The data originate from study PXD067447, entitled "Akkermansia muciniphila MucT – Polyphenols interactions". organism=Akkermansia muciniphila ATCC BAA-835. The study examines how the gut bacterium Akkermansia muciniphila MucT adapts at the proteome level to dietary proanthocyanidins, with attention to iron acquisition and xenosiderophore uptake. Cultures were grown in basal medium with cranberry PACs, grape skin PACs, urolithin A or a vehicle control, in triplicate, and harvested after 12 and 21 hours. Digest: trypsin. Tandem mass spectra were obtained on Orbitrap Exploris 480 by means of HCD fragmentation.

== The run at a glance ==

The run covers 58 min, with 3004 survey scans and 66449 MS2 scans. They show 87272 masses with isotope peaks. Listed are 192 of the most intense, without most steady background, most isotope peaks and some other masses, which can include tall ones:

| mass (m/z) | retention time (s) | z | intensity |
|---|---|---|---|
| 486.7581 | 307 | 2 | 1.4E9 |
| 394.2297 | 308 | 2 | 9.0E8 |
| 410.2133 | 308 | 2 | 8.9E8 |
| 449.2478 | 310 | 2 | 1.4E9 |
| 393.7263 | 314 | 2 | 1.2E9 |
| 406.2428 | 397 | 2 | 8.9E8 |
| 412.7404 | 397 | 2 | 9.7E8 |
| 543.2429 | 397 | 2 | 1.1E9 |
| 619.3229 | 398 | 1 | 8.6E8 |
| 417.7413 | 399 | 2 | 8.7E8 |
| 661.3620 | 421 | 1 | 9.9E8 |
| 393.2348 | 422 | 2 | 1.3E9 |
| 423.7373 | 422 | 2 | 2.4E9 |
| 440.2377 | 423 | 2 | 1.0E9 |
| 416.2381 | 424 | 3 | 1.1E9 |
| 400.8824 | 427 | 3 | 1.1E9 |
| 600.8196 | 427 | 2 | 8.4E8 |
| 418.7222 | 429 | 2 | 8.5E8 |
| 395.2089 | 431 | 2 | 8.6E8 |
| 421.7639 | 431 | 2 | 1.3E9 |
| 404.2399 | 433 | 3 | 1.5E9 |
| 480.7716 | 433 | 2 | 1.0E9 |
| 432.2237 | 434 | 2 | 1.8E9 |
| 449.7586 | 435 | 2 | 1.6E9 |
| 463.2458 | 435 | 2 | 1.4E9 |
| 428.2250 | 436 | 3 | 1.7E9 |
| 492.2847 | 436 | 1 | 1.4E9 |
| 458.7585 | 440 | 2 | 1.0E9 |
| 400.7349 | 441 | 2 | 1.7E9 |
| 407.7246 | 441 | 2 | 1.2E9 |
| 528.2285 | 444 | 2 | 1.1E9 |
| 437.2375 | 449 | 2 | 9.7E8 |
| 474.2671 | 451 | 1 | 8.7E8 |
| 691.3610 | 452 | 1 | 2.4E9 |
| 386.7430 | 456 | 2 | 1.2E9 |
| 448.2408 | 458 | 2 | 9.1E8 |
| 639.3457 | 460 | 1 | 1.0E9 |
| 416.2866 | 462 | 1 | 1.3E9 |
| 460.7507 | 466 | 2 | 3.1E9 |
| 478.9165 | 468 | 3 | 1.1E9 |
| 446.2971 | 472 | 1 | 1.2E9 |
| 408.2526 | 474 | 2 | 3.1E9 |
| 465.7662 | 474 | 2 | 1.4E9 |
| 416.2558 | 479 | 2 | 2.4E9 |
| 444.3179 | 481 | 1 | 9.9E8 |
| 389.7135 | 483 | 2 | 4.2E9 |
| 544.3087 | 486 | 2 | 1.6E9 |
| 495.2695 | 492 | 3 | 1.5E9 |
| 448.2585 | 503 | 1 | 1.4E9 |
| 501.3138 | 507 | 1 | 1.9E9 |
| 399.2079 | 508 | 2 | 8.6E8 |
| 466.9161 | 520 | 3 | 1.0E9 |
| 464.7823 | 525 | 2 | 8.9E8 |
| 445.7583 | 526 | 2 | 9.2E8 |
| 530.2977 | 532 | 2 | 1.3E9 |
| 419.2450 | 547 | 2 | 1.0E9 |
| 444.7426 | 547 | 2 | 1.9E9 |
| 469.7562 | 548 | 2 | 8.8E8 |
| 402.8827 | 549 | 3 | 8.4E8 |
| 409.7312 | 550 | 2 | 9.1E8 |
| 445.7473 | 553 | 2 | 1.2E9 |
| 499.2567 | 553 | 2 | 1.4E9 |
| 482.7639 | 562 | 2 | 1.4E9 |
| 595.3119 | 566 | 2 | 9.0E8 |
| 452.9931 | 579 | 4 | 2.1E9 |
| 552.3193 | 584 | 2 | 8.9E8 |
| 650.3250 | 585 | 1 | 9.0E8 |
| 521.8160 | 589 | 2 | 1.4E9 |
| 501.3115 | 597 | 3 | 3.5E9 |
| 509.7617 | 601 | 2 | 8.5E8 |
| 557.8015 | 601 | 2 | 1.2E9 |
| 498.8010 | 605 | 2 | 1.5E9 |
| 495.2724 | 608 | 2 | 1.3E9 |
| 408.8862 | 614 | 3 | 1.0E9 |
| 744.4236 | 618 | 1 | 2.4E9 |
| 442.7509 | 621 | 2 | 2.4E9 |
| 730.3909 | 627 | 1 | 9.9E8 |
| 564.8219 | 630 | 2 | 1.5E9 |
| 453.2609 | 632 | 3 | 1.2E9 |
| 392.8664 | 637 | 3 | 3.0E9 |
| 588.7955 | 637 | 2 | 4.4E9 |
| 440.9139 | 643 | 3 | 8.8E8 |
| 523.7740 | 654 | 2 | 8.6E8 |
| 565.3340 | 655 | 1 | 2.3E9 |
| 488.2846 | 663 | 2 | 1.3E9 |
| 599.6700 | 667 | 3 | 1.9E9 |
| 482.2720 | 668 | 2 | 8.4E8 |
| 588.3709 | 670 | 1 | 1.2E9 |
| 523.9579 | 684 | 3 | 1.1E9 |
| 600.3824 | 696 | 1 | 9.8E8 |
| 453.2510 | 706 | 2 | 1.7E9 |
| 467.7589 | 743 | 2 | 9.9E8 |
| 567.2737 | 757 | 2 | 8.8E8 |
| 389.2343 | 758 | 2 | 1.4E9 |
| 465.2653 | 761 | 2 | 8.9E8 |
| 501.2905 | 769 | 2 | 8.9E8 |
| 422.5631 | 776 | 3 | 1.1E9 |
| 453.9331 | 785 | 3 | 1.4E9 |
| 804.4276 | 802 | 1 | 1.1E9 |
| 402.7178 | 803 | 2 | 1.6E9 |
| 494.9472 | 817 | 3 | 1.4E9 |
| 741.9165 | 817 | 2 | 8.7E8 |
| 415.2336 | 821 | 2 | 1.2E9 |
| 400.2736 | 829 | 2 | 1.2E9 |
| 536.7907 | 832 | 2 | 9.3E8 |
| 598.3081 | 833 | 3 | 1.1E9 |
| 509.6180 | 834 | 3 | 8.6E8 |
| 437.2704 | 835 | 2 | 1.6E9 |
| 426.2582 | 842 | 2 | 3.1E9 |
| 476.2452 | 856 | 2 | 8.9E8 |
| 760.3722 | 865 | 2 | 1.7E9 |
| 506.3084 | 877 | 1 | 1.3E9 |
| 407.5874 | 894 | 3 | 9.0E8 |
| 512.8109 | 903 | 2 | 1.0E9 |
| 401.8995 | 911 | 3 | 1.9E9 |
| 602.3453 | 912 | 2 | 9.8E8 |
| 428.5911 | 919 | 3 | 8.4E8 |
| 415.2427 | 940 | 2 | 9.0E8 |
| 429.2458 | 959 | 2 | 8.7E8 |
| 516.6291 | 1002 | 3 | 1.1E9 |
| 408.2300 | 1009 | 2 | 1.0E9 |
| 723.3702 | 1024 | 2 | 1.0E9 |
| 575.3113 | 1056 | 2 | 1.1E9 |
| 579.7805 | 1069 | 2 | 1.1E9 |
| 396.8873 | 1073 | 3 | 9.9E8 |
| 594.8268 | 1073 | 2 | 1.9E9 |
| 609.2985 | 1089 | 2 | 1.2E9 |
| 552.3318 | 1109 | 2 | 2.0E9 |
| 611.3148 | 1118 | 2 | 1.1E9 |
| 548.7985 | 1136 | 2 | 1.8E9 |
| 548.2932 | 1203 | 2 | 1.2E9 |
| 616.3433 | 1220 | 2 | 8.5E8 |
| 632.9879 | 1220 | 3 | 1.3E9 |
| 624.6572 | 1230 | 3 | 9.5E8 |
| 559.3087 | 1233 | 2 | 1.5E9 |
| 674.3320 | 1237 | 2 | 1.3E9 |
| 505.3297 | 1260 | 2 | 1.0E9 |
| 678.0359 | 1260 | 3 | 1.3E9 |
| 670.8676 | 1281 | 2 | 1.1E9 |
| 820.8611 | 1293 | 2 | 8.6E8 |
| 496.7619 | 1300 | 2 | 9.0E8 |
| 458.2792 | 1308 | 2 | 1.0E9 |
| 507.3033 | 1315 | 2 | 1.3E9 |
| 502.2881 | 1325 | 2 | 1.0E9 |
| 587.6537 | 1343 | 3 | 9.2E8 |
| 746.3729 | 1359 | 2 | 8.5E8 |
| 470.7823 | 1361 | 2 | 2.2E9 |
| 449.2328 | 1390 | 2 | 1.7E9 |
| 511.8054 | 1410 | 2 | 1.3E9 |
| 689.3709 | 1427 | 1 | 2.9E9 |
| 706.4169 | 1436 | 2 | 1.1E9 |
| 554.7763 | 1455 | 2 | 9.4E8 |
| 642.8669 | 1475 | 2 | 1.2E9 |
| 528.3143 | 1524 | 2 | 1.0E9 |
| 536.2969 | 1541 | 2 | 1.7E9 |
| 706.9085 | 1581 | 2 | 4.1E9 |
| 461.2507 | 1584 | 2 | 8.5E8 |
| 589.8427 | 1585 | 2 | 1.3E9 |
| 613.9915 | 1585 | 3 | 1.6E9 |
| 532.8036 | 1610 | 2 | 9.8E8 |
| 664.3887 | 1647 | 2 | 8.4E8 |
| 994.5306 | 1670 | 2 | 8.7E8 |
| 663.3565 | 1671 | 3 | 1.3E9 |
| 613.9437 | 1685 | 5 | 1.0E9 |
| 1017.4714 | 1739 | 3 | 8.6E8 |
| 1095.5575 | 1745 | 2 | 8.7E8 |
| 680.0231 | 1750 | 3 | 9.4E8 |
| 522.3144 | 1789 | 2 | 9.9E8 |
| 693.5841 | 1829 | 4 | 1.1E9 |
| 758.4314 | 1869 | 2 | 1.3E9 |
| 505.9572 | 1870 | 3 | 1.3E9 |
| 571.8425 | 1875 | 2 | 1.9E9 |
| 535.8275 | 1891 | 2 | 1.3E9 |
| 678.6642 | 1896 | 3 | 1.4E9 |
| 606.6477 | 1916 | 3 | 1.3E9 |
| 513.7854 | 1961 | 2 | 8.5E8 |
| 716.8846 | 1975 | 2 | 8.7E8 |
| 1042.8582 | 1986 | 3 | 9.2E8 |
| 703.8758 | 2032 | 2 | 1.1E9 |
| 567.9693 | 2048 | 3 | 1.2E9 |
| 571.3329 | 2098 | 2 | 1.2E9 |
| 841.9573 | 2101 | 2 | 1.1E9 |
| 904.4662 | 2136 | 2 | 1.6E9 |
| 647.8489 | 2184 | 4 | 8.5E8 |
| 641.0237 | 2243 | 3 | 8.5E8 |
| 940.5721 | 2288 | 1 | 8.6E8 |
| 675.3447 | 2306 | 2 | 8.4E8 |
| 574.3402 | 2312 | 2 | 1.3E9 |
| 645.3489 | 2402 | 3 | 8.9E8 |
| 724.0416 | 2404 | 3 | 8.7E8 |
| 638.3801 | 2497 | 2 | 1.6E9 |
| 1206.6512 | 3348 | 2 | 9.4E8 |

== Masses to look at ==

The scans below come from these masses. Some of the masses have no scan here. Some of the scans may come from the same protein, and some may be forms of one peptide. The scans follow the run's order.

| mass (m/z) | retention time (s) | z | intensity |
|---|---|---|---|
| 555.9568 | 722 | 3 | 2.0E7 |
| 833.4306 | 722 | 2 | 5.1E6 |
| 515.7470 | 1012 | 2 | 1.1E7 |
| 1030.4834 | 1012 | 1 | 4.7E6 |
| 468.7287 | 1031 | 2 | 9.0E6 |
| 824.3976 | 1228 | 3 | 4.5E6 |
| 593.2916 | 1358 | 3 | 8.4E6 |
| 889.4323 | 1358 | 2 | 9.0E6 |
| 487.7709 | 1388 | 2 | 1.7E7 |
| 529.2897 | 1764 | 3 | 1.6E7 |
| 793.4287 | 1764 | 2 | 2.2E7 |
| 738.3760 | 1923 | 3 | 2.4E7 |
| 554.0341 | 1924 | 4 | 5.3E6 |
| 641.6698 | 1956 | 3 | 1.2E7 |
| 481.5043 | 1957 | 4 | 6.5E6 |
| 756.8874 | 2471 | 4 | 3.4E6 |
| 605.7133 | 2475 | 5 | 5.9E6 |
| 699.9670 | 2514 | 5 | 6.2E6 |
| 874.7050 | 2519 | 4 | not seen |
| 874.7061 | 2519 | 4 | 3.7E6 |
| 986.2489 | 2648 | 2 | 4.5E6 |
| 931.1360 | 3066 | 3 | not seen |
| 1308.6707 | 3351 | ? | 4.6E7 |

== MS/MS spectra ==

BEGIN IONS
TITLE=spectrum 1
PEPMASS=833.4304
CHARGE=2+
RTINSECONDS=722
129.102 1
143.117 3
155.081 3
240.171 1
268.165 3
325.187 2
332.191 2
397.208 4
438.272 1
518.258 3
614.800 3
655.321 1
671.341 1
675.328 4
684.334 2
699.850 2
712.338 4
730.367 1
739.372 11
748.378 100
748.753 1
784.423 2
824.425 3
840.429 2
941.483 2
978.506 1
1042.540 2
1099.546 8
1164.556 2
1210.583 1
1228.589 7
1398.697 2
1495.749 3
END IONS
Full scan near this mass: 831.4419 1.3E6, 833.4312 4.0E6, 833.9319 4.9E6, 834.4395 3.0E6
Fragment annotation: y16^2 748.378 | y16-H2O^2 739.372 | y12 1099.546 | y13 1228.589 | int(PGIE) 397.208 | y8 712.338 | a2 143.117 | y6 518.258 | precursor-H2O^2 824.425 | b3 268.165 | int(PG) 155.081 | y16 1495.749 | y13^2 614.800 | y4 332.191 | y15^2 699.850 | y10 941.483 | y15 1398.697 | y9 840.429 | b4 325.187 | y11 1042.540 | y14^2 671.341 | b5 438.272 | a3 240.171 | y7 655.321 | y13-H2O 1210.583 | y1-H2O 129.102
Rank 1: GIPGIEGTTKGHGEGGAK
Confidence: 99%
Protein: Transketolase (Amuc_0530, B2UNZ8)

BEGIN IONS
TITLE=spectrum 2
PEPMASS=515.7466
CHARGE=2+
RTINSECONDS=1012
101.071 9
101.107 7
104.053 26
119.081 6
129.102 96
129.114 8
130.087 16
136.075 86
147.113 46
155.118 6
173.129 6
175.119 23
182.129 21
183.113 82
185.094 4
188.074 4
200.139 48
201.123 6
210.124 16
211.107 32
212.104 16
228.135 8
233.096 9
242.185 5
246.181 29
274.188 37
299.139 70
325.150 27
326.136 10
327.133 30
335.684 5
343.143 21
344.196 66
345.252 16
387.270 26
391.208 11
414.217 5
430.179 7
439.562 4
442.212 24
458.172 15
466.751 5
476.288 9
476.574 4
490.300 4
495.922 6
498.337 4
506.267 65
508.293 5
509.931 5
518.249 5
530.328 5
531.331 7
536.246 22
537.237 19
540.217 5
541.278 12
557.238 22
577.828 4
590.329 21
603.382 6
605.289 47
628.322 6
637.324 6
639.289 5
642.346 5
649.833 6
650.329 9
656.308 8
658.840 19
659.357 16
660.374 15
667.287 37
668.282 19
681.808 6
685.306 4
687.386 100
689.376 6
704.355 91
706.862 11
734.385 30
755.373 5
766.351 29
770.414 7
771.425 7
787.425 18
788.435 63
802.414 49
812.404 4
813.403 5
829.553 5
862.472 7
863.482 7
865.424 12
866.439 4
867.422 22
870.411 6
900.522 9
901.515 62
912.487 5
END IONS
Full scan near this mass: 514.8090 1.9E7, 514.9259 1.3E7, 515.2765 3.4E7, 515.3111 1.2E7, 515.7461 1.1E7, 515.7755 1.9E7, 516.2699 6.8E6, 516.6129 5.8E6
Fragment annotation: y6 704.355 | Imm-Y 136.075 | a2 299.139 | y5 605.289 | y2 274.188 | b2 327.133 | y1 175.119 | y7 867.422 | Imm-R 129.114 | y4 518.249
Rank 1: YYVSEDVR
Confidence: 99%
Protein: Transketolase (Amuc_0530, B2UNZ8)

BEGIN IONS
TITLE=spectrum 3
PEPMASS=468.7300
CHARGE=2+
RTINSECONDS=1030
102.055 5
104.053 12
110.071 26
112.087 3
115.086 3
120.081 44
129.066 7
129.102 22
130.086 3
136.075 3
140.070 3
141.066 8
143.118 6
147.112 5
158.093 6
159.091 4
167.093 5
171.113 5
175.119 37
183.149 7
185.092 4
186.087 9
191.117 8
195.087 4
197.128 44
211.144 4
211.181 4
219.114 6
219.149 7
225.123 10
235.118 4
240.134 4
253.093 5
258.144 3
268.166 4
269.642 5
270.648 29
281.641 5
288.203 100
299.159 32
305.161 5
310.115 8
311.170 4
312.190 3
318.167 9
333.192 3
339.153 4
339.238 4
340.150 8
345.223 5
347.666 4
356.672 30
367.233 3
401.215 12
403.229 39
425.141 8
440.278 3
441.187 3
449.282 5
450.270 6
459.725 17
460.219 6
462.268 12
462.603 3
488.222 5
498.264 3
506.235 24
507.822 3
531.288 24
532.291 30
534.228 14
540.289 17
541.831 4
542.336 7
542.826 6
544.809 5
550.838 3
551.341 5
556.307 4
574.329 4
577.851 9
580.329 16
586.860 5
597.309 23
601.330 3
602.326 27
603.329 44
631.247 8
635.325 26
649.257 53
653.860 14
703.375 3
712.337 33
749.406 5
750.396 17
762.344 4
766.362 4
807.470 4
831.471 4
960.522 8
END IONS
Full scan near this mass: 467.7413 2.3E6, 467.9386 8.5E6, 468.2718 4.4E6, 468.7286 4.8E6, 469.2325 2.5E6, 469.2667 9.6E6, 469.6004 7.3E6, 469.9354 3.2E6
Fragment annotation: y2 288.203 | b6 649.257 | a2 197.128 | y3 403.229 | y1 175.119 | y6 712.337 | y5^2 299.159 | y6^2 356.672 | y4^2 270.648 | Imm-H 110.071 | a5 506.235 | y5 597.309 | precursor-H2O^2 459.725 | y4 540.289 | b5 534.228 | b2 225.123 | int(DGHD) 425.141 | b3 340.150 | b6-H2O 631.247 | int(DGH) 310.115 | precursor-NH3^2 460.219 | y1-NH3 158.093 | int(HD) 253.093 | int(GH-CO) 167.093 | y6-H2O^2 347.666 | int(GH) 195.087 | b7 762.344 | Imm-R-NH3 112.087
Rank 1: [Gln->pyro-Glu]-QIDGHDIR
Confidence: 99%
Protein: Transketolase (Amuc_0530, B2UNZ8)
Further peaks fit a co-eluting peptide: GGAFAGEGIR (2+), giving b3 186.087 | y3 345.223 | y5 531.288 | y6 602.326

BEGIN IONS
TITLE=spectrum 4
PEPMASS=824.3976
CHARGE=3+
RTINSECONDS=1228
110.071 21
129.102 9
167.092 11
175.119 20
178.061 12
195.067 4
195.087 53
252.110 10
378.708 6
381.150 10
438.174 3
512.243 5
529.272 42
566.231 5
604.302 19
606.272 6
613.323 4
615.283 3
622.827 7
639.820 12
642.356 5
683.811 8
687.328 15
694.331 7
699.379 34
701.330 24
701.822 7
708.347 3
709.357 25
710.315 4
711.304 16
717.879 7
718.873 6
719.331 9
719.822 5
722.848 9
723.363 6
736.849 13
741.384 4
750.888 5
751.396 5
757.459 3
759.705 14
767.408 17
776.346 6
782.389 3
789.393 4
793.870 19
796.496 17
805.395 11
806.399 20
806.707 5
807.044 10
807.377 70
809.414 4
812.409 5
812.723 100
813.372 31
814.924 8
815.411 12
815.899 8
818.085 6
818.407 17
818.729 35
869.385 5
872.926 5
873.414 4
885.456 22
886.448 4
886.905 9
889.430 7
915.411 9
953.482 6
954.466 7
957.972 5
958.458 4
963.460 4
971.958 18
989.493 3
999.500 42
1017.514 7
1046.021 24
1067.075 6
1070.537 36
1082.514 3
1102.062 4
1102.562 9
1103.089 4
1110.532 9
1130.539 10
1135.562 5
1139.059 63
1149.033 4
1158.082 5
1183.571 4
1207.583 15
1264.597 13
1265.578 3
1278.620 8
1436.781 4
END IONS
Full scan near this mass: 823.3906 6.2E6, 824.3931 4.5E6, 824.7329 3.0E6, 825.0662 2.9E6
Fragment annotation: y22^2 1139.059 | b2 195.087 | y5 529.272 | y9 999.500 | y10 1070.537 | precursor-NH3^3 818.729 | y7 699.379 | y20^2 1046.021 | b14^2 701.330 | y8 885.456 | Imm-H 110.071 | y1 175.119 | y11^2 604.302 | b16^2 793.870 | b19^2 971.958 | precursor-H2O^3 818.407 | y11 1207.583 | y22^3 759.705 | b13 1264.597 | b15^2 736.849 | y12^2 639.820 | y23^3 805.395 | a2 167.092 | b3 252.110 | y22-NH3^2 1130.539 | b4 381.150 | b17^2 886.905 | y21^2 1110.532 | b18^2 915.411 | y12 1278.620 | y19^2 1017.514 | y16^2 889.430 | b8 694.331 | y17^2 953.482 | y6 642.356 | y5-NH3 512.243 | b7 566.231 | b23^2 1149.033 | b19-NH3^2 963.460 | b9-H2O 789.393 | b5 438.174
Rank 1: GHGEGGAKLQEEAHANWGIPAGER
Confidence: 99%
Protein: Transketolase (Amuc_0530, B2UNZ8)

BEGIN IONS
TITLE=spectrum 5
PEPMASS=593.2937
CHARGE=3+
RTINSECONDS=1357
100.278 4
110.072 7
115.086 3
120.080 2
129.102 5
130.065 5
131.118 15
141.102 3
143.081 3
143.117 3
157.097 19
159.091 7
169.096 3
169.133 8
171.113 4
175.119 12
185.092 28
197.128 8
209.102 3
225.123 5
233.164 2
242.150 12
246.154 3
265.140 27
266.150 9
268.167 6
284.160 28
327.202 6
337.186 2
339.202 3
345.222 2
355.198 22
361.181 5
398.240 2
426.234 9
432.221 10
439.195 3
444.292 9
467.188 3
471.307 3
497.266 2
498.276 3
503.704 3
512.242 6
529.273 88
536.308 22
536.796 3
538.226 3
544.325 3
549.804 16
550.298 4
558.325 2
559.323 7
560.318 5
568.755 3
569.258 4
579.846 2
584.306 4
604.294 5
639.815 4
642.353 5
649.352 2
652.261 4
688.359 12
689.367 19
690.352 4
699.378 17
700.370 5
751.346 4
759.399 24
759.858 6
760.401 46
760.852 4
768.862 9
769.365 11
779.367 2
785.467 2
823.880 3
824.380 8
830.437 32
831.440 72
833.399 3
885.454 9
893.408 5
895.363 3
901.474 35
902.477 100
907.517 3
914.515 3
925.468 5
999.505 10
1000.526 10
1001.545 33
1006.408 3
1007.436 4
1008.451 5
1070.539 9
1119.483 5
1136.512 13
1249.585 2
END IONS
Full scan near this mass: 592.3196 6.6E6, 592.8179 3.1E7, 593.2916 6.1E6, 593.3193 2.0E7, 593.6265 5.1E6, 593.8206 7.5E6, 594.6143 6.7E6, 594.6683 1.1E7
Compared with scan 4, this peptide measures about 693.31 Da lighter. Shared peaks include that scan's y5, y6, y7, y8, y9, y10, y11^2 and y12^2. Shifted by that mass, divided by the ion's charge: scan 4's b18^2 to 568.755 (b10^2 here).
Fragment annotation: y5 529.273 | y5^2 265.140 | y7 699.378 | b10 1136.512 | b2 242.150 | y1 175.119 | y14^2 13C 769.365 | y4 432.221 | y9 999.505 | y14^2 768.862 | y10 1070.539 | y8 885.454 | y15-NH3^2 824.380 | Imm-H 110.072 | Imm-W 159.091 | y5-NH3 512.242 | y14-H2O^2 759.858 | int(GIP) 268.167 | y3 361.181 | b8 893.408 | y11^2 604.294 | b10-NH3 1119.483 | y6 642.353 | b2-NH3 225.123 | y12^2 639.815 | y15-H2O^2 823.880 | b10^2 568.755 | int(EEAH) 467.188 | int(GIPA) 339.202 | b11 1249.585 | b7 779.367
Rank 1: LQEEAHANWGIPAGER
Confidence: 99%
Protein: Transketolase (Amuc_0530, B2UNZ8)
Further peaks fit a co-eluting peptide: SPVAAAEDVVAR (2+), giving b2 185.092 | y2 246.154 | b3 284.160 | y3 345.222 | b4 355.198 | b5 426.234 | y4 444.292 | y5 559.323 | y6 688.359 | y7 759.399 | y8 830.437 | y9 901.474

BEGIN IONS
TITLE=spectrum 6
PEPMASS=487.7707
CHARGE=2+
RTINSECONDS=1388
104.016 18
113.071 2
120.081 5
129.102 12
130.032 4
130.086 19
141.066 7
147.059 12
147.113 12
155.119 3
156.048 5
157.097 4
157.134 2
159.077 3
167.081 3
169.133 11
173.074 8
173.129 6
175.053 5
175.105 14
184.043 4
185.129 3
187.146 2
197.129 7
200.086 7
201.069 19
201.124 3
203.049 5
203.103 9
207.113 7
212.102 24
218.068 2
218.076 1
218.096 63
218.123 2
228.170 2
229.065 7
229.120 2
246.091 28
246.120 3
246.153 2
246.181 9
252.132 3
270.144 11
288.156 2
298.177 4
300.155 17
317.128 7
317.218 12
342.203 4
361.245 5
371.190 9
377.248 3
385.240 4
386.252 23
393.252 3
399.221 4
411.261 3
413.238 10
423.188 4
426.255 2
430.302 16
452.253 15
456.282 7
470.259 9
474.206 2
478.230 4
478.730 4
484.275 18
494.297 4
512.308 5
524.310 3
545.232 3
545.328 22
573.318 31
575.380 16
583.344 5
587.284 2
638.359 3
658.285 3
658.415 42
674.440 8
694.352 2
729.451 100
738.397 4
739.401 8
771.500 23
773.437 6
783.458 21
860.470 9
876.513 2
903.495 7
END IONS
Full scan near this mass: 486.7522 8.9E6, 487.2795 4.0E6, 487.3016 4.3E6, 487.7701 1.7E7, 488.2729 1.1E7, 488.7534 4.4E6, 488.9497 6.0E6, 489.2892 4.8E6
Fragment annotation: y6 729.451 | a2 218.096 | b2 246.091 | y1-NH3 130.086 | y1-H2O 129.102 | y1 147.113 | int(DLLQ) 470.259 | b2-NH3 229.065 | int(LDL) 342.203 | b4 474.206 | b5 587.284
Rank 1: MNLDLLQK
Confidence: 25%
Alternatives: anything else (75%)
Protein: Transketolase (Amuc_0530, B2UNZ8), if the peptide is right
Further peaks fit a co-eluting peptide: TTPVTITLK (2+), giving b2 203.103 | b3 300.155 | y3 361.245 | b4 399.221 | y5 575.380 | y6 674.440 | y7 771.500

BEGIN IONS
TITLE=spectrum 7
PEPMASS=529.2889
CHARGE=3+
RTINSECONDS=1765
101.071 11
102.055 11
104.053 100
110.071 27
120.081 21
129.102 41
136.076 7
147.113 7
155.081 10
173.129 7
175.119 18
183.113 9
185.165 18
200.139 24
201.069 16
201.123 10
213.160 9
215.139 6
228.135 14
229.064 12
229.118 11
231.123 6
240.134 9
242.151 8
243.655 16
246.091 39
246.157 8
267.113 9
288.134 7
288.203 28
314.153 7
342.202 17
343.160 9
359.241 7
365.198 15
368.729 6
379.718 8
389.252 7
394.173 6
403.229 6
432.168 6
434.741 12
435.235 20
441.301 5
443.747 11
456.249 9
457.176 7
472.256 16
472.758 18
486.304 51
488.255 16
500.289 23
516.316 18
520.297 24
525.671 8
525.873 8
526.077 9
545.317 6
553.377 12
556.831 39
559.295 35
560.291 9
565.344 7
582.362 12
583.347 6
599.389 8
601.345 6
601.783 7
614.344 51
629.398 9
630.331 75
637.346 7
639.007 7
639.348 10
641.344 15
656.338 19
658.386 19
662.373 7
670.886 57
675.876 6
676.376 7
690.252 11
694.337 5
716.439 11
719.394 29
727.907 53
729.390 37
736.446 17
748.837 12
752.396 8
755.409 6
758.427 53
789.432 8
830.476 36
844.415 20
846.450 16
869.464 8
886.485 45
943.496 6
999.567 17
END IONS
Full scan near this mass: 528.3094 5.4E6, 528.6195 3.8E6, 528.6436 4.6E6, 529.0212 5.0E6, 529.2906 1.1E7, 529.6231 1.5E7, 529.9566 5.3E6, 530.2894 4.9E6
Fragment annotation: Imm-M 104.053 | y6 630.331 | y12^2 670.886 | y13^2 727.907 | y7 758.427 | y11^2 614.344 | y8 886.485 | b2 246.091 | y10^2 556.831 | y5 559.295 | y13-NH3^2 719.394 | int(KA) 200.139 | y9^2 500.289 | y8-NH3^2 435.235 | y1 175.119 | int(LDL) 342.202 | y9 999.567 | y4 488.255 | int(NL) 228.135 | b2-NH3 229.064 | int(LD) 229.118 | y8^2 443.747 | Imm-Q 101.071 | int(LD-CO) 201.123 | int(NLD) 343.160 | int(NLDL) 456.249 | y2 246.157 | int(LQ) 242.151 | y7^2 379.718 | y8-NH3 869.464 | y12-NH3^2 662.373 | b4-NH3 457.176
Rank 1: MNLDLLQKAANQAR
Confidence: 99%
Protein: Transketolase (Amuc_0530, B2UNZ8)
Further peaks fit a co-eluting peptide: MYHEEMESLVKHIPTIR (4+), giving y2 288.203 | y3 389.252 | b3 432.168 | y4 486.304 | y5 599.389 | b5 690.252 | y6 736.446

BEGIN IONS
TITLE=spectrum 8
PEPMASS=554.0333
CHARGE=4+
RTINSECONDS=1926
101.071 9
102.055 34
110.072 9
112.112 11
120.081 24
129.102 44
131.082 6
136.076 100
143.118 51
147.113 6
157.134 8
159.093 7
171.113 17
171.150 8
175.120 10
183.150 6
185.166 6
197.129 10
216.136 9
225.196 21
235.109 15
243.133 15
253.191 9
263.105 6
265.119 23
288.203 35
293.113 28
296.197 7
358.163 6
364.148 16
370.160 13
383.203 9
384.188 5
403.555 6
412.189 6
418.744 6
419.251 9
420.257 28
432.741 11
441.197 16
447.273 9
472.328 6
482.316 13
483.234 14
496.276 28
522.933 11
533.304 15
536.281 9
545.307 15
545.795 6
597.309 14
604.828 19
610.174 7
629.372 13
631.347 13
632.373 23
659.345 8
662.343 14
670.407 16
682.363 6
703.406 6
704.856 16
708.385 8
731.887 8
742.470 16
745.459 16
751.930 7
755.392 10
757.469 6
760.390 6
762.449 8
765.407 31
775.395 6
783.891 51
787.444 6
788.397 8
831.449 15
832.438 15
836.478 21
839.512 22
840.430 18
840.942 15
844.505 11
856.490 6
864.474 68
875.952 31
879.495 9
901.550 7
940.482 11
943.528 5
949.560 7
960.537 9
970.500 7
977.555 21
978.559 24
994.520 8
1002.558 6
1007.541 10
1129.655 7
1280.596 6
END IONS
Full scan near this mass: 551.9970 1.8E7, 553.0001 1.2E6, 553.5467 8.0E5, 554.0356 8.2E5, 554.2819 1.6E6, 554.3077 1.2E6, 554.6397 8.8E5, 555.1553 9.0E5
Against scan 3, the neutral mass is about 1276.66 Da heavier. Recurring here: that scan's y1, y2 and y5.
Fragment annotation: Imm-Y 136.076 | a2 143.118 | y13^2 783.891 | y2 288.203 | Imm-E 102.055 | y15^2 875.952 | y10^2 604.828 | y14^2 840.430 | b2 171.113 | int(YEA) 364.148 | y11^2 662.343 | y5 597.309 | y13^3 522.933 | y16^2 940.482 | y1 175.120 | Imm-Q 101.071 | Imm-H 110.072 | Imm-W 159.093 | y10^3 403.555
Rank 1: AVYEALGWDVRQIDGHDIR
Confidence: 99%
Protein: Transketolase (Amuc_0530, B2UNZ8)

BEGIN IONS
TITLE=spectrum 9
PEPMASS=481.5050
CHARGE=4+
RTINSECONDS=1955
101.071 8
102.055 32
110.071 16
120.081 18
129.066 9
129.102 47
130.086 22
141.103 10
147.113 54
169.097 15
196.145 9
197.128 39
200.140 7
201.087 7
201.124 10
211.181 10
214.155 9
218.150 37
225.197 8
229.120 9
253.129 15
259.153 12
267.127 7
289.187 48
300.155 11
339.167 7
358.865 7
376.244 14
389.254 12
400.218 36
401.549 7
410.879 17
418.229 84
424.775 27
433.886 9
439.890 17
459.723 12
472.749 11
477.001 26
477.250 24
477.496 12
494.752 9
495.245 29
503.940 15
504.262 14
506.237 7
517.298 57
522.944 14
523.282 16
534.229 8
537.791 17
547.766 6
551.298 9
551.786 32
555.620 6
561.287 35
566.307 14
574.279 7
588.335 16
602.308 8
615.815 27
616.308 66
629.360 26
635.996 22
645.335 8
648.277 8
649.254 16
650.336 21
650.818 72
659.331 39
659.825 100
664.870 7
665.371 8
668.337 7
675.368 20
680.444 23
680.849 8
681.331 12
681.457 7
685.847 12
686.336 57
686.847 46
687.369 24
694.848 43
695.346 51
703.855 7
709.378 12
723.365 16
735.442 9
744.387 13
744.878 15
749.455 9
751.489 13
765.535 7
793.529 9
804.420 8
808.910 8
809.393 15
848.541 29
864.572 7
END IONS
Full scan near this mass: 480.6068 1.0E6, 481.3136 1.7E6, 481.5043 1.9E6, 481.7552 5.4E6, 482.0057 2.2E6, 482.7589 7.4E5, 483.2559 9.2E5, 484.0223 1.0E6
Fragment annotation: b12-NH3^2 659.825 | y4 418.229 | b11-NH3^2 616.308 | y5 517.298 | y1 147.113 | b13-NH3^2 695.346 | y3 289.187 | y1-H2O 129.102 | b13-H2O^2 694.848 | b12-H2O^2 659.331 | y2 218.150 | y4-H2O 400.218 | y16^3 561.287 | Imm-E 102.055 | b10-NH3^2 551.786 | b9-NH3^2 495.245 | b11-H2O^2 615.815 | precursor-H2O^4 477.001 | y12^2 629.360 | precursor-NH3^4 477.250 | y1-NH3 130.086 | y7 675.368 | y6 588.335 | b6-NH3 649.254 | Imm-H 110.071 | y15^3 13C 523.282 | y14^3 503.940 | b14-NH3^2 744.878 | b15-NH3^2 809.393 | y15^3 522.944 | b14-H2O^2 744.387 | y5^2 259.153 | b8-NH3^2 459.723 | int(AVE) 300.155 | y2-NH3 201.124 | a2 214.155 | b10-H2O^2 551.298 | b9-H2O^2 494.752 | int(ID) 229.120 | b6-H2O 648.277 | b15-H2O^2 808.910 | a1 101.071 | b5-NH3 534.229 | b3-H2O 339.167 | int(EA) 201.087 | b5-H2O^2 267.127 | b13^2 703.855 | b12^2 668.337 | y2-H2O 200.140
Rank 1: QIDGHDIRAIESAVEAAK
Confidence: 99%
Protein: Transketolase (Amuc_0530, B2UNZ8)

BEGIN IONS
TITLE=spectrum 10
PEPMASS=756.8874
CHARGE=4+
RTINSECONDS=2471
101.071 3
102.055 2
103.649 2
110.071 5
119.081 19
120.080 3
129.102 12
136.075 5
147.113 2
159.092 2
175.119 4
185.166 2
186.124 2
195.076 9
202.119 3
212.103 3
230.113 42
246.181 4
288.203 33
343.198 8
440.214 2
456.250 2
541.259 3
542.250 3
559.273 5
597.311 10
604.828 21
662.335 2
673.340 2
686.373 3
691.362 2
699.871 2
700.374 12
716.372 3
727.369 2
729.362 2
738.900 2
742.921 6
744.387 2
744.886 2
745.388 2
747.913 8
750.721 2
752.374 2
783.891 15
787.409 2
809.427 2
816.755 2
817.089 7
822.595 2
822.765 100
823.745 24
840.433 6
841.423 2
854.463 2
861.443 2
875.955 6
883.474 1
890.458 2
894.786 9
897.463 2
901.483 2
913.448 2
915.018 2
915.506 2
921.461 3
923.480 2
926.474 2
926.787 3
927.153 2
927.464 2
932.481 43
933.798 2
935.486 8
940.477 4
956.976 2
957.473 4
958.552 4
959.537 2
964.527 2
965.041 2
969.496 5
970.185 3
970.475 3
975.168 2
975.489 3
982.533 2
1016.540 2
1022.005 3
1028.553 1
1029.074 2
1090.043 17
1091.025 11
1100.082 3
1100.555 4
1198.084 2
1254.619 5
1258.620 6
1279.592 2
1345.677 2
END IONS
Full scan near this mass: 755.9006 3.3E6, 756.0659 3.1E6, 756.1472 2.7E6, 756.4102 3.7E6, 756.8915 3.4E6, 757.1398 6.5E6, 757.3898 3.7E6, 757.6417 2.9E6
Compared with scan 8, this peptide measures about 811.42 Da heavier. Recurring here: that scan's y2, y5, y10^2, y11^2, y13^2, y14^2, y15^2 and y16^2. Moved by the same mass: that scan's b2 to 982.533 (b9 here).
Fragment annotation: y21^3 822.765 | y24^3 932.481 | b2 230.113 | y2 288.203 | y10^2 604.828 | y13^2 783.891 | y5 597.311 | y23^3 894.786 | b3 343.198 | y14^2 840.433 | y15^2 875.955 | Imm-Y 136.075 | b5 559.273 | Imm-H 110.071 | y16^2 940.477 | y1 175.119 | b19^2 1100.555 | b2-H2O 212.103 | b5-NH3 542.250 | y3^2 202.119 | b5-H2O 541.259 | int(PRAVYE) 716.372 | y17^2 1022.005 | Imm-Q 101.071 | b18^3 691.362 | y11^2 662.335 | b12^2 673.340 | Imm-W 159.092 | b9-H2O 964.527 | y25^3 975.168 | b9 982.533 | Imm-E 102.055 | b12 1345.677
Rank 1: TQLTDPRAVYEALGWDVRQIDGHDIR
Confidence: 99%
Protein: Transketolase (Amuc_0530, B2UNZ8)

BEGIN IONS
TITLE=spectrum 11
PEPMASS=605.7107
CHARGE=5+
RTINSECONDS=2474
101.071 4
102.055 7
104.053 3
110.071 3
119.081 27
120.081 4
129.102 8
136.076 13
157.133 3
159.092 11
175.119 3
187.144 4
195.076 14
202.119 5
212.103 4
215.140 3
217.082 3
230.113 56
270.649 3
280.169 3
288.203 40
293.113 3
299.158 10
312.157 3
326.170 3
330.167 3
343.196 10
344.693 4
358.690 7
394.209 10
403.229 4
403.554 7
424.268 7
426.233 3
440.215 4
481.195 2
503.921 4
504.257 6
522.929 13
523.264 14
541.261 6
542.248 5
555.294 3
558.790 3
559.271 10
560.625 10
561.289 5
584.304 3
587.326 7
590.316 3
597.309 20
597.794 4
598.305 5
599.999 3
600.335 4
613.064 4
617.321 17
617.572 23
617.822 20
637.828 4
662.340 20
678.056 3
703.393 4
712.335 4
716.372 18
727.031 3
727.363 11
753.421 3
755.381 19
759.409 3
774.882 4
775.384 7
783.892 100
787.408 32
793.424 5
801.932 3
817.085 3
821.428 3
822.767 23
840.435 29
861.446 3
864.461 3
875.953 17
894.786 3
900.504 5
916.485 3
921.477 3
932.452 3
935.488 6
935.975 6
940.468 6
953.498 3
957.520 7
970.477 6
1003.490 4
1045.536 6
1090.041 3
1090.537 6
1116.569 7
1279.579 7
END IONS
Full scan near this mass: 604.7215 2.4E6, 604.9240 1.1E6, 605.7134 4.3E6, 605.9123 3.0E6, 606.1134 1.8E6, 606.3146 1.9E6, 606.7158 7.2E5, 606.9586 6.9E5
Same neutral mass as scan 10, at another charge and at about the same time. Shared peaks include scan 10's y5, y11^2, y13^2, y14^2, y15^2, y16^2, y21^3 and y23^3.
Fragment annotation: y13^2 783.892 | b2 230.113 | y2 288.203 | y14^2 840.435 | y21^3 822.767 | y5 597.309 | y11^2 662.340 | y12^2 755.381 | int(PRAVYE) 716.372 | y15^2 875.953 | y4-NH3 523.264 | Imm-Y 136.076 | y13^3 522.929 | Imm-W 159.092 | y5^2 299.158 | b5 559.271 | b3 343.196 | y14^3 560.625 | int(PRAV) 424.268 | y10^3 403.554 | y13-NH3^2 775.384 | int(PRAVY) 587.326 | Imm-E 102.055 | b5-H2O 541.261 | y12^3 13C 504.257 | y16^2 940.468 | b5-NH3 542.248 | y3^2 202.119 | y3 403.229 | int(LT-CO) 187.144 | y6 712.335 | y12^3 503.921 | y13-H2O^2 774.882 | Imm-Q 101.071 | b2-H2O 212.103 | b11^2 637.828 | y15^3 584.304 | y9^2 555.294 | int(LT) 215.140 | y4^2 270.649 | y1 175.119 | int(YE) 293.113 | int(TD) 217.082 | int(LTD-H2O) 312.157 | b3-NH3 326.170 | Imm-H 110.071 | y23^3 894.786 | int(LTD) 330.167 | b4-H2O 426.233
Rank 1: TQLTDPRAVYEALGWDVRQIDGHDIR
Confidence: 99%
Protein: Transketolase (Amuc_0530, B2UNZ8)

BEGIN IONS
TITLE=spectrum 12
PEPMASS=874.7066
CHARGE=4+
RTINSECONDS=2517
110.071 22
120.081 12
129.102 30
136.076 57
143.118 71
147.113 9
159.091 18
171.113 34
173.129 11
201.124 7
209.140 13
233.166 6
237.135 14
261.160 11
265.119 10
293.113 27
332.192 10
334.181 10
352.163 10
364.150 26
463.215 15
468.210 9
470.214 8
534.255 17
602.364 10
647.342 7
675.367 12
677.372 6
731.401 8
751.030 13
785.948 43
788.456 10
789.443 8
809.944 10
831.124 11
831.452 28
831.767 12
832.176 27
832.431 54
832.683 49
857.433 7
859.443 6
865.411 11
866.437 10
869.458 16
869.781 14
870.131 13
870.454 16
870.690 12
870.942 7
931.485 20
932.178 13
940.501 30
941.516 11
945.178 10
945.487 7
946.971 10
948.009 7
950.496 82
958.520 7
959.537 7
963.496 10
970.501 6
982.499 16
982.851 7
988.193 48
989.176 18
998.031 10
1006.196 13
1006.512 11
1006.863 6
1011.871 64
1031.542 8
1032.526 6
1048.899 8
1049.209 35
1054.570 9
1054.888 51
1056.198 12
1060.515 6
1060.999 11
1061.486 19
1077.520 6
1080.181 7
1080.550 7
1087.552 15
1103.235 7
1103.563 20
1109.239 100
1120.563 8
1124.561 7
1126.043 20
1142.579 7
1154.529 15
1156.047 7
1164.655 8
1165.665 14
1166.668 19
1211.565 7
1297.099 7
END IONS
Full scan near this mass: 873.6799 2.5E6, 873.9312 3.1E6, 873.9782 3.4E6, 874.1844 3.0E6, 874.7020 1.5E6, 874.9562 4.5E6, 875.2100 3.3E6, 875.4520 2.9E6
Against scan 8, the neutral mass is about 1282.69 Da heavier. Recurring here: that scan's b2. Shifted by that mass, divided by the ion's charge: that scan's y10^3 to 831.124 (y23^3 here), y13^3 to 950.496 (y26^3 here).
Fragment annotation: y30^3 1109.239 | y26^3 950.496 | a2 143.118 | y28^3 1011.871 | Imm-Y 136.076 | y30^4 13C 832.431 | y29^3 1054.888 | y30^4 13C2 832.683 | y27^3 988.193 | y15^2 785.948 | b2 171.113 | y18^2 940.501 | y1-H2O 129.102 | y23^3 13C 831.452 | int(YE) 293.113 | y30^4 832.176 | int(YEA) 364.150 | Imm-H 110.071 | y25^3 931.485 | Imm-W 159.091 | b27^3 989.176 | b5 534.255 | precursor-NH3^4 870.454 | y24^3 869.458 | b4 463.215 | y23^3 831.124 | y3 332.192 | b3 334.181 | int(YE-CO) 265.119 | y6 602.364 | y19^2 998.031 | y1 147.113 | y20^2 1054.570 | y7 731.401 | b6 647.342 | y2-NH3 201.124 | b20-H2O^2 1124.561
Rank 1: AVYEALGWDVRQIDGHDIRAIESAVEAAKNAK
Confidence: 99%
Protein: Transketolase (Amuc_0530, B2UNZ8)

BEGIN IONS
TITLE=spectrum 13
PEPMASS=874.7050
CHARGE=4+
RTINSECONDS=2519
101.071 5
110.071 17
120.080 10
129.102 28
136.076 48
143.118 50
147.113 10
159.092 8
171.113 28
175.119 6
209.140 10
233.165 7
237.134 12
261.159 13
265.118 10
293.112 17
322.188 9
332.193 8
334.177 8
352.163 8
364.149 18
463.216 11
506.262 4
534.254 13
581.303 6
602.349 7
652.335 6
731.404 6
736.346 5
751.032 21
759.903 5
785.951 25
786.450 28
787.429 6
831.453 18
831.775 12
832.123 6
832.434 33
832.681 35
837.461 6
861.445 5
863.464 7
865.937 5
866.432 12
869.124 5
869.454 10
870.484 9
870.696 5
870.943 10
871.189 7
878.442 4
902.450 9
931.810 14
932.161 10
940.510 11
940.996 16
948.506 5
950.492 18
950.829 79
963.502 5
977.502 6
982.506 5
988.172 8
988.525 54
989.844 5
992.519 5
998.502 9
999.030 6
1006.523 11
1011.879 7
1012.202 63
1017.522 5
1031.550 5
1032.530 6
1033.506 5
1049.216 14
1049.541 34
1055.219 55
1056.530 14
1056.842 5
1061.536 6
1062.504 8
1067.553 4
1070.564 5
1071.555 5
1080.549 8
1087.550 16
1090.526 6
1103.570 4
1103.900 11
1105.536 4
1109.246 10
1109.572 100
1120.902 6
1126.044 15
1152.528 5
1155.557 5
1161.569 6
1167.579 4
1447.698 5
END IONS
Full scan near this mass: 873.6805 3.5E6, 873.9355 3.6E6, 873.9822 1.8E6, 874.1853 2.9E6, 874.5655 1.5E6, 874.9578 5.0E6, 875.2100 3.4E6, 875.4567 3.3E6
The same precursor as scan 12 and at about the same time. The peaks in common include that scan's y7, y15^2, y18^2, y24^3, y26^3, y27^3, y28^3 and y30^3.
Fragment annotation: y21-H2O^2 1109.572 | y10 988.525 | a2 143.118 | Imm-Y 136.076 | b2 171.113 | y15^2 13C 786.450 | y1-H2O 129.102 | y15^2 785.951 | y26^3 950.492 | int(YEA) 364.149 | Imm-H 110.071 | b5 534.254 | b4 463.216 | y18^2 940.510 | y1 147.113 | y24^3 869.454 | y30^3 1109.246 | y3 332.193 | y27^3 988.172 | b3 334.177 | Imm-W 159.092 | y28^3 1011.879 | y7 731.404 | b26^2 1447.698 | Imm-Q 101.071 | a5 506.262
Rank 1: AVYEALGWDVRQIDGHDIRAIESAVEAAKNAK
Confidence: 90%
Protein: Transketolase (Amuc_0530, B2UNZ8)

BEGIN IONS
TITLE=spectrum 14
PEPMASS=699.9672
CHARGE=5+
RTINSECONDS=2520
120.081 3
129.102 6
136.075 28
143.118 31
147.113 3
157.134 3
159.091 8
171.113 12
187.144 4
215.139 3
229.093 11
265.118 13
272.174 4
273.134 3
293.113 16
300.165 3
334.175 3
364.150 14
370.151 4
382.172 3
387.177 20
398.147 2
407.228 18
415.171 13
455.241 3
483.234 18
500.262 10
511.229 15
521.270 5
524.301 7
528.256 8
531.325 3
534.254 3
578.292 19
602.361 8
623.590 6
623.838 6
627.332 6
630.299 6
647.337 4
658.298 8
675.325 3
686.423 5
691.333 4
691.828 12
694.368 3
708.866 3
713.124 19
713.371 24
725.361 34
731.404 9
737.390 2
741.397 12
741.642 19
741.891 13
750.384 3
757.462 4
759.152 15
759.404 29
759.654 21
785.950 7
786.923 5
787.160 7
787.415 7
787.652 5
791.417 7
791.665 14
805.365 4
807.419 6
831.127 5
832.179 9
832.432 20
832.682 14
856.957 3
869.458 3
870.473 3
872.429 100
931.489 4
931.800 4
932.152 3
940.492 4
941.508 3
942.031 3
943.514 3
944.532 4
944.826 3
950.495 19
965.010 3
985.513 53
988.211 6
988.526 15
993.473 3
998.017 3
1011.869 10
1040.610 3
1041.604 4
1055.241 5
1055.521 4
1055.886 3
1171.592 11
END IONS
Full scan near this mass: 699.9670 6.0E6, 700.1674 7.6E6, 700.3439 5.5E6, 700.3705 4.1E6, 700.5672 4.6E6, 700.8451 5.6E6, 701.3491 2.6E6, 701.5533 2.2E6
Same neutral mass as scan 12, at another charge and at about the same time. The peaks in common include scan 12's y7, y15^2, y18^2, y19^2, y24^3, y25^3, y26^3 and y28^3.
Fragment annotation: b8-H2O 872.429 | a2 143.118 | Imm-Y 136.075 | y26^3 950.495 | y8-NH3^2 407.228 | int(YEA) 364.150 | b2 171.113 | y28^3 1011.869 | y7 731.404 | Imm-W 159.091 | y6 602.361 | y15^2 785.950 | y15^3 524.301 | y18^3 627.332 | y1-H2O 129.102 | y18^2 940.492 | y25^3 931.489 | b6 647.337 | b5 534.254 | b3 334.175 | y5 531.325 | y1 147.113 | y24^3 869.458 | y19^2 998.017
Rank 1: AVYEALGWDVRQIDGHDIRAIESAVEAAKNAK
Confidence: 99%
Protein: Transketolase (Amuc_0530, B2UNZ8)
Further peaks fit a co-eluting peptide: GGNWLFFGNPYK (2+), giving b3 229.093 | b4 415.171 | y4 521.270 | b5 528.256 | y5 578.292 | b6 675.325 | y6 725.361 | y8 985.513 | y9 1171.592

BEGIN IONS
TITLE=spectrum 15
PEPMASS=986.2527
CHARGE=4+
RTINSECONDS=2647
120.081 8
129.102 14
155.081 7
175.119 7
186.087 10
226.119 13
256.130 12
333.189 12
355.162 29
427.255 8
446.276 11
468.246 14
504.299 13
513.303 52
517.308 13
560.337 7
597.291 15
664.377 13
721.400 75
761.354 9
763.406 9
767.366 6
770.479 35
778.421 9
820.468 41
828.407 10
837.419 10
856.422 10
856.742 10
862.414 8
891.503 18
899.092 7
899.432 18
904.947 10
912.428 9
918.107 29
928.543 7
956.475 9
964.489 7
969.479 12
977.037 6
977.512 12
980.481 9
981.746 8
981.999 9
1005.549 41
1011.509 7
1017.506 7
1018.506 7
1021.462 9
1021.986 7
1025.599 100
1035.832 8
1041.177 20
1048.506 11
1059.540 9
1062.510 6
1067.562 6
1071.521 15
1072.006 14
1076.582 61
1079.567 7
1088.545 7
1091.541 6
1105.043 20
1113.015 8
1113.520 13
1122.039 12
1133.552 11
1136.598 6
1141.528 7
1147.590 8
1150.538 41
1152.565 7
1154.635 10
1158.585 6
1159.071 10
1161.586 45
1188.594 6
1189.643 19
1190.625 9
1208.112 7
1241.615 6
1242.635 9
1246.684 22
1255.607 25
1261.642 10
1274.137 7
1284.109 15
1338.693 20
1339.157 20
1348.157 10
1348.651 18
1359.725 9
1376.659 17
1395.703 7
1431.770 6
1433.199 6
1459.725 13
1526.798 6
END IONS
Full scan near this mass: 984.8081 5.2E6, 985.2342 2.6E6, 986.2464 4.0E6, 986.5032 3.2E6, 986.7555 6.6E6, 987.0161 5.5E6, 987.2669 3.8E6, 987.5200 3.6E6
Fragment annotation: y7 721.400 | y11 1076.582 | y8 820.468 | b22^2 1150.538 | y10 1005.549 | b27^3 918.107 | b24^2 1255.607 | y13 1246.684 | b31^3 1041.177 | b26-H2O^2 1339.157 | b26^3 13C 899.432 | y9 891.503 | b26^2 13C 1348.651 | b27^2 1376.659 | b25^2 1284.109 | b20^2 1071.521 | y6 664.377 | b21-NH3^2 1113.520 | y5 517.308 | b29-H2O^2 1459.725 | b18^2 969.479 | b3-NH3 256.130 | y3 333.189 | b21^2 1122.039 | y4 446.276 | b11-H2O 1133.552 | b17^2 904.947 | b26^2 1348.157 | b25^3 856.422 | int(GQ) 186.087 | b24^3 837.419 | precursor-NH3^4 13C 981.999 | b8 778.421 | y11-NH3 1059.540 | precursor-NH3^4 981.746 | b21-H2O^2 1113.015 | Imm-F 120.081 | int(PG) 155.081 | b22-H2O^2 1141.528 | y28^2 1395.703 | y1 175.119 | b26^3 899.092 | b30^3 1017.506 | b20-H2O^2 1062.510 | b22^3 767.366 | b28^2 1433.199 | y15 1431.770
Rank 1: KGSITPGHPEFRDTEGVECTTGPLGQGIANAVGFALSAR via the M+1 peak
Confidence: 99%
Protein: Transketolase (Amuc_0530, B2UNZ8)

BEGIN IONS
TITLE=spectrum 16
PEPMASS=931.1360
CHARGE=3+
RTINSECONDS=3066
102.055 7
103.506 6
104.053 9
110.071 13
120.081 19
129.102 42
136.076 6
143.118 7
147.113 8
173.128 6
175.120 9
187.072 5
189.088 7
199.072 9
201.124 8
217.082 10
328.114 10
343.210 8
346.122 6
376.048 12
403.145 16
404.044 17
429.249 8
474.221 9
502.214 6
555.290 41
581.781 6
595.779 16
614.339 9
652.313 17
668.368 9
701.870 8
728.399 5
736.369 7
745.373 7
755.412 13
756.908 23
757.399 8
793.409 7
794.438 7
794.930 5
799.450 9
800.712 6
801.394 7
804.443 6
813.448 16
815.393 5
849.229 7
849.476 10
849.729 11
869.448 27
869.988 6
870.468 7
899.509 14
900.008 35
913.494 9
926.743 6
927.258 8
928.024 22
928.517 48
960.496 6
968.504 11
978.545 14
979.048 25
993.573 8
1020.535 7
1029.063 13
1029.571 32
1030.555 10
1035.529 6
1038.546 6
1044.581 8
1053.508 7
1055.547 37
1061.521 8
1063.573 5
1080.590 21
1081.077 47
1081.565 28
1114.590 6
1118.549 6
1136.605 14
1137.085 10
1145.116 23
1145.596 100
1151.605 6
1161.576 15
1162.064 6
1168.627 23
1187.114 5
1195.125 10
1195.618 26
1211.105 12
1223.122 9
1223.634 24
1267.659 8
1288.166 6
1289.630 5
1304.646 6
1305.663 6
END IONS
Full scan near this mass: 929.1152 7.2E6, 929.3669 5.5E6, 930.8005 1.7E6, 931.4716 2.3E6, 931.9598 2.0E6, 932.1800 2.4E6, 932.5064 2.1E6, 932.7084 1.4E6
Fragment annotation: y23^2 1145.596 | y19^2 928.517 | y22^2 1081.077 | y18^2 900.008 | y21^2 1029.571 | y24^2 13C 1195.618 | y20^2 979.048 | y25^2 1223.634 | Imm-F 120.081 | b4 403.145 | y23-H2O^2 1136.605 | b2 217.082 | y23-NH3^2 1137.085 | b3-H2O 328.114 | y24^2 1195.125 | a5 474.221 | b2-H2O 199.072 | y1 175.120 | y21-H2O^2 1020.535 | Imm-E 102.055 | a2 189.088 | b5 502.214 | y26^2 1288.166 | b3 346.122 | y16^2 794.930
Rank 1: DTEGVECTTGPLGQGIAN[Deamidated]AVGFALSARR
Confidence: 45%
Alternatives: DTEGVECTTGPLGQGIANAVGFALSARR via the M+1 peak (35%); DTEGVECTTGPLGQ[Deamidated]GIANAVGFALSARR (10%)
Deamidation and a 13C precursor both add about 1 Da.
Protein: Transketolase (Amuc_0530, B2UNZ8)

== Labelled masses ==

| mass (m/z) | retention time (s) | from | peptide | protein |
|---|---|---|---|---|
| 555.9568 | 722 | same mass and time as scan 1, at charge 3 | GIPGIEGTTKGHGEGGAK | Transketolase (B2UNZ8) |
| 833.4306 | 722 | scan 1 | GIPGIEGTTKGHGEGGAK | Transketolase (B2UNZ8) |
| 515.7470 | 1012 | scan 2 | YYVSEDVR | Transketolase (B2UNZ8) |
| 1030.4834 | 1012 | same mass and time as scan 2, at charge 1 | YYVSEDVR | Transketolase (B2UNZ8) |
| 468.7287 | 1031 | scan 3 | [Gln->pyro-Glu]-QIDGHDIR | Transketolase (B2UNZ8) |
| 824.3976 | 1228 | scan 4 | GHGEGGAKLQEEAHANWGIPAGER | Transketolase (B2UNZ8) |
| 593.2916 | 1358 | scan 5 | LQEEAHANWGIPAGER | Transketolase (B2UNZ8) |
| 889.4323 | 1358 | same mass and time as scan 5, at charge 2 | LQEEAHANWGIPAGER | Transketolase (B2UNZ8) |
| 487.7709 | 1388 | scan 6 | MNLDLLQK (only a guess) | Transketolase (B2UNZ8), if the peptide is right |
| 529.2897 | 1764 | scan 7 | MNLDLLQKAANQAR | Transketolase (B2UNZ8) |
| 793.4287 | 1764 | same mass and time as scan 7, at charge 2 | MNLDLLQKAANQAR | Transketolase (B2UNZ8) |
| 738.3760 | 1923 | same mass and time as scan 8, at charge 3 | AVYEALGWDVRQIDGHDIR | Transketolase (B2UNZ8) |
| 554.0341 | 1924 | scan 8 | AVYEALGWDVRQIDGHDIR | Transketolase (B2UNZ8) |
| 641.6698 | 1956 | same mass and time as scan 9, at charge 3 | QIDGHDIRAIESAVEAAK | Transketolase (B2UNZ8) |
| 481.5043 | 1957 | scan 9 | QIDGHDIRAIESAVEAAK | Transketolase (B2UNZ8) |
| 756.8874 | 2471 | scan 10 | TQLTDPRAVYEALGWDVRQIDGHDIR | Transketolase (B2UNZ8) |
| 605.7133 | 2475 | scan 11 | TQLTDPRAVYEALGWDVRQIDGHDIR | Transketolase (B2UNZ8) |
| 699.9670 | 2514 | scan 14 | AVYEALGWDVRQIDGHDIRAIESAVEAAKNAK | Transketolase (B2UNZ8) |
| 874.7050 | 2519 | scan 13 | AVYEALGWDVRQIDGHDIRAIESAVEAAKNAK | Transketolase (B2UNZ8) |
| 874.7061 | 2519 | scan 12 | AVYEALGWDVRQIDGHDIRAIESAVEAAKNAK | Transketolase (B2UNZ8) |
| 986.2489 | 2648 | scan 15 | KGSITPGHPEFRDTEGVECTTGPLGQGIANAVGFALSAR via the M+1 peak | Transketolase (B2UNZ8) |
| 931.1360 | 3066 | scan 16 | DTEGVECTTGPLGQGIAN[Deamidated]AVGFALSARR (uncertain) | Transketolase (B2UNZ8) |
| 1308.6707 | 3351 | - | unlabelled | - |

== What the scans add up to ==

- Scans 1, 2, 3, 4, 5, 7, 8, 9, 10, 11, 12, 13, 14, 15 and 16: 12 peptides of Transketolase (Amuc_0530, B2UNZ8). These scans cover residues 11-24, 105-144, 208-246 and 262-303 of its 677 residues. Scan 6 may belong here too.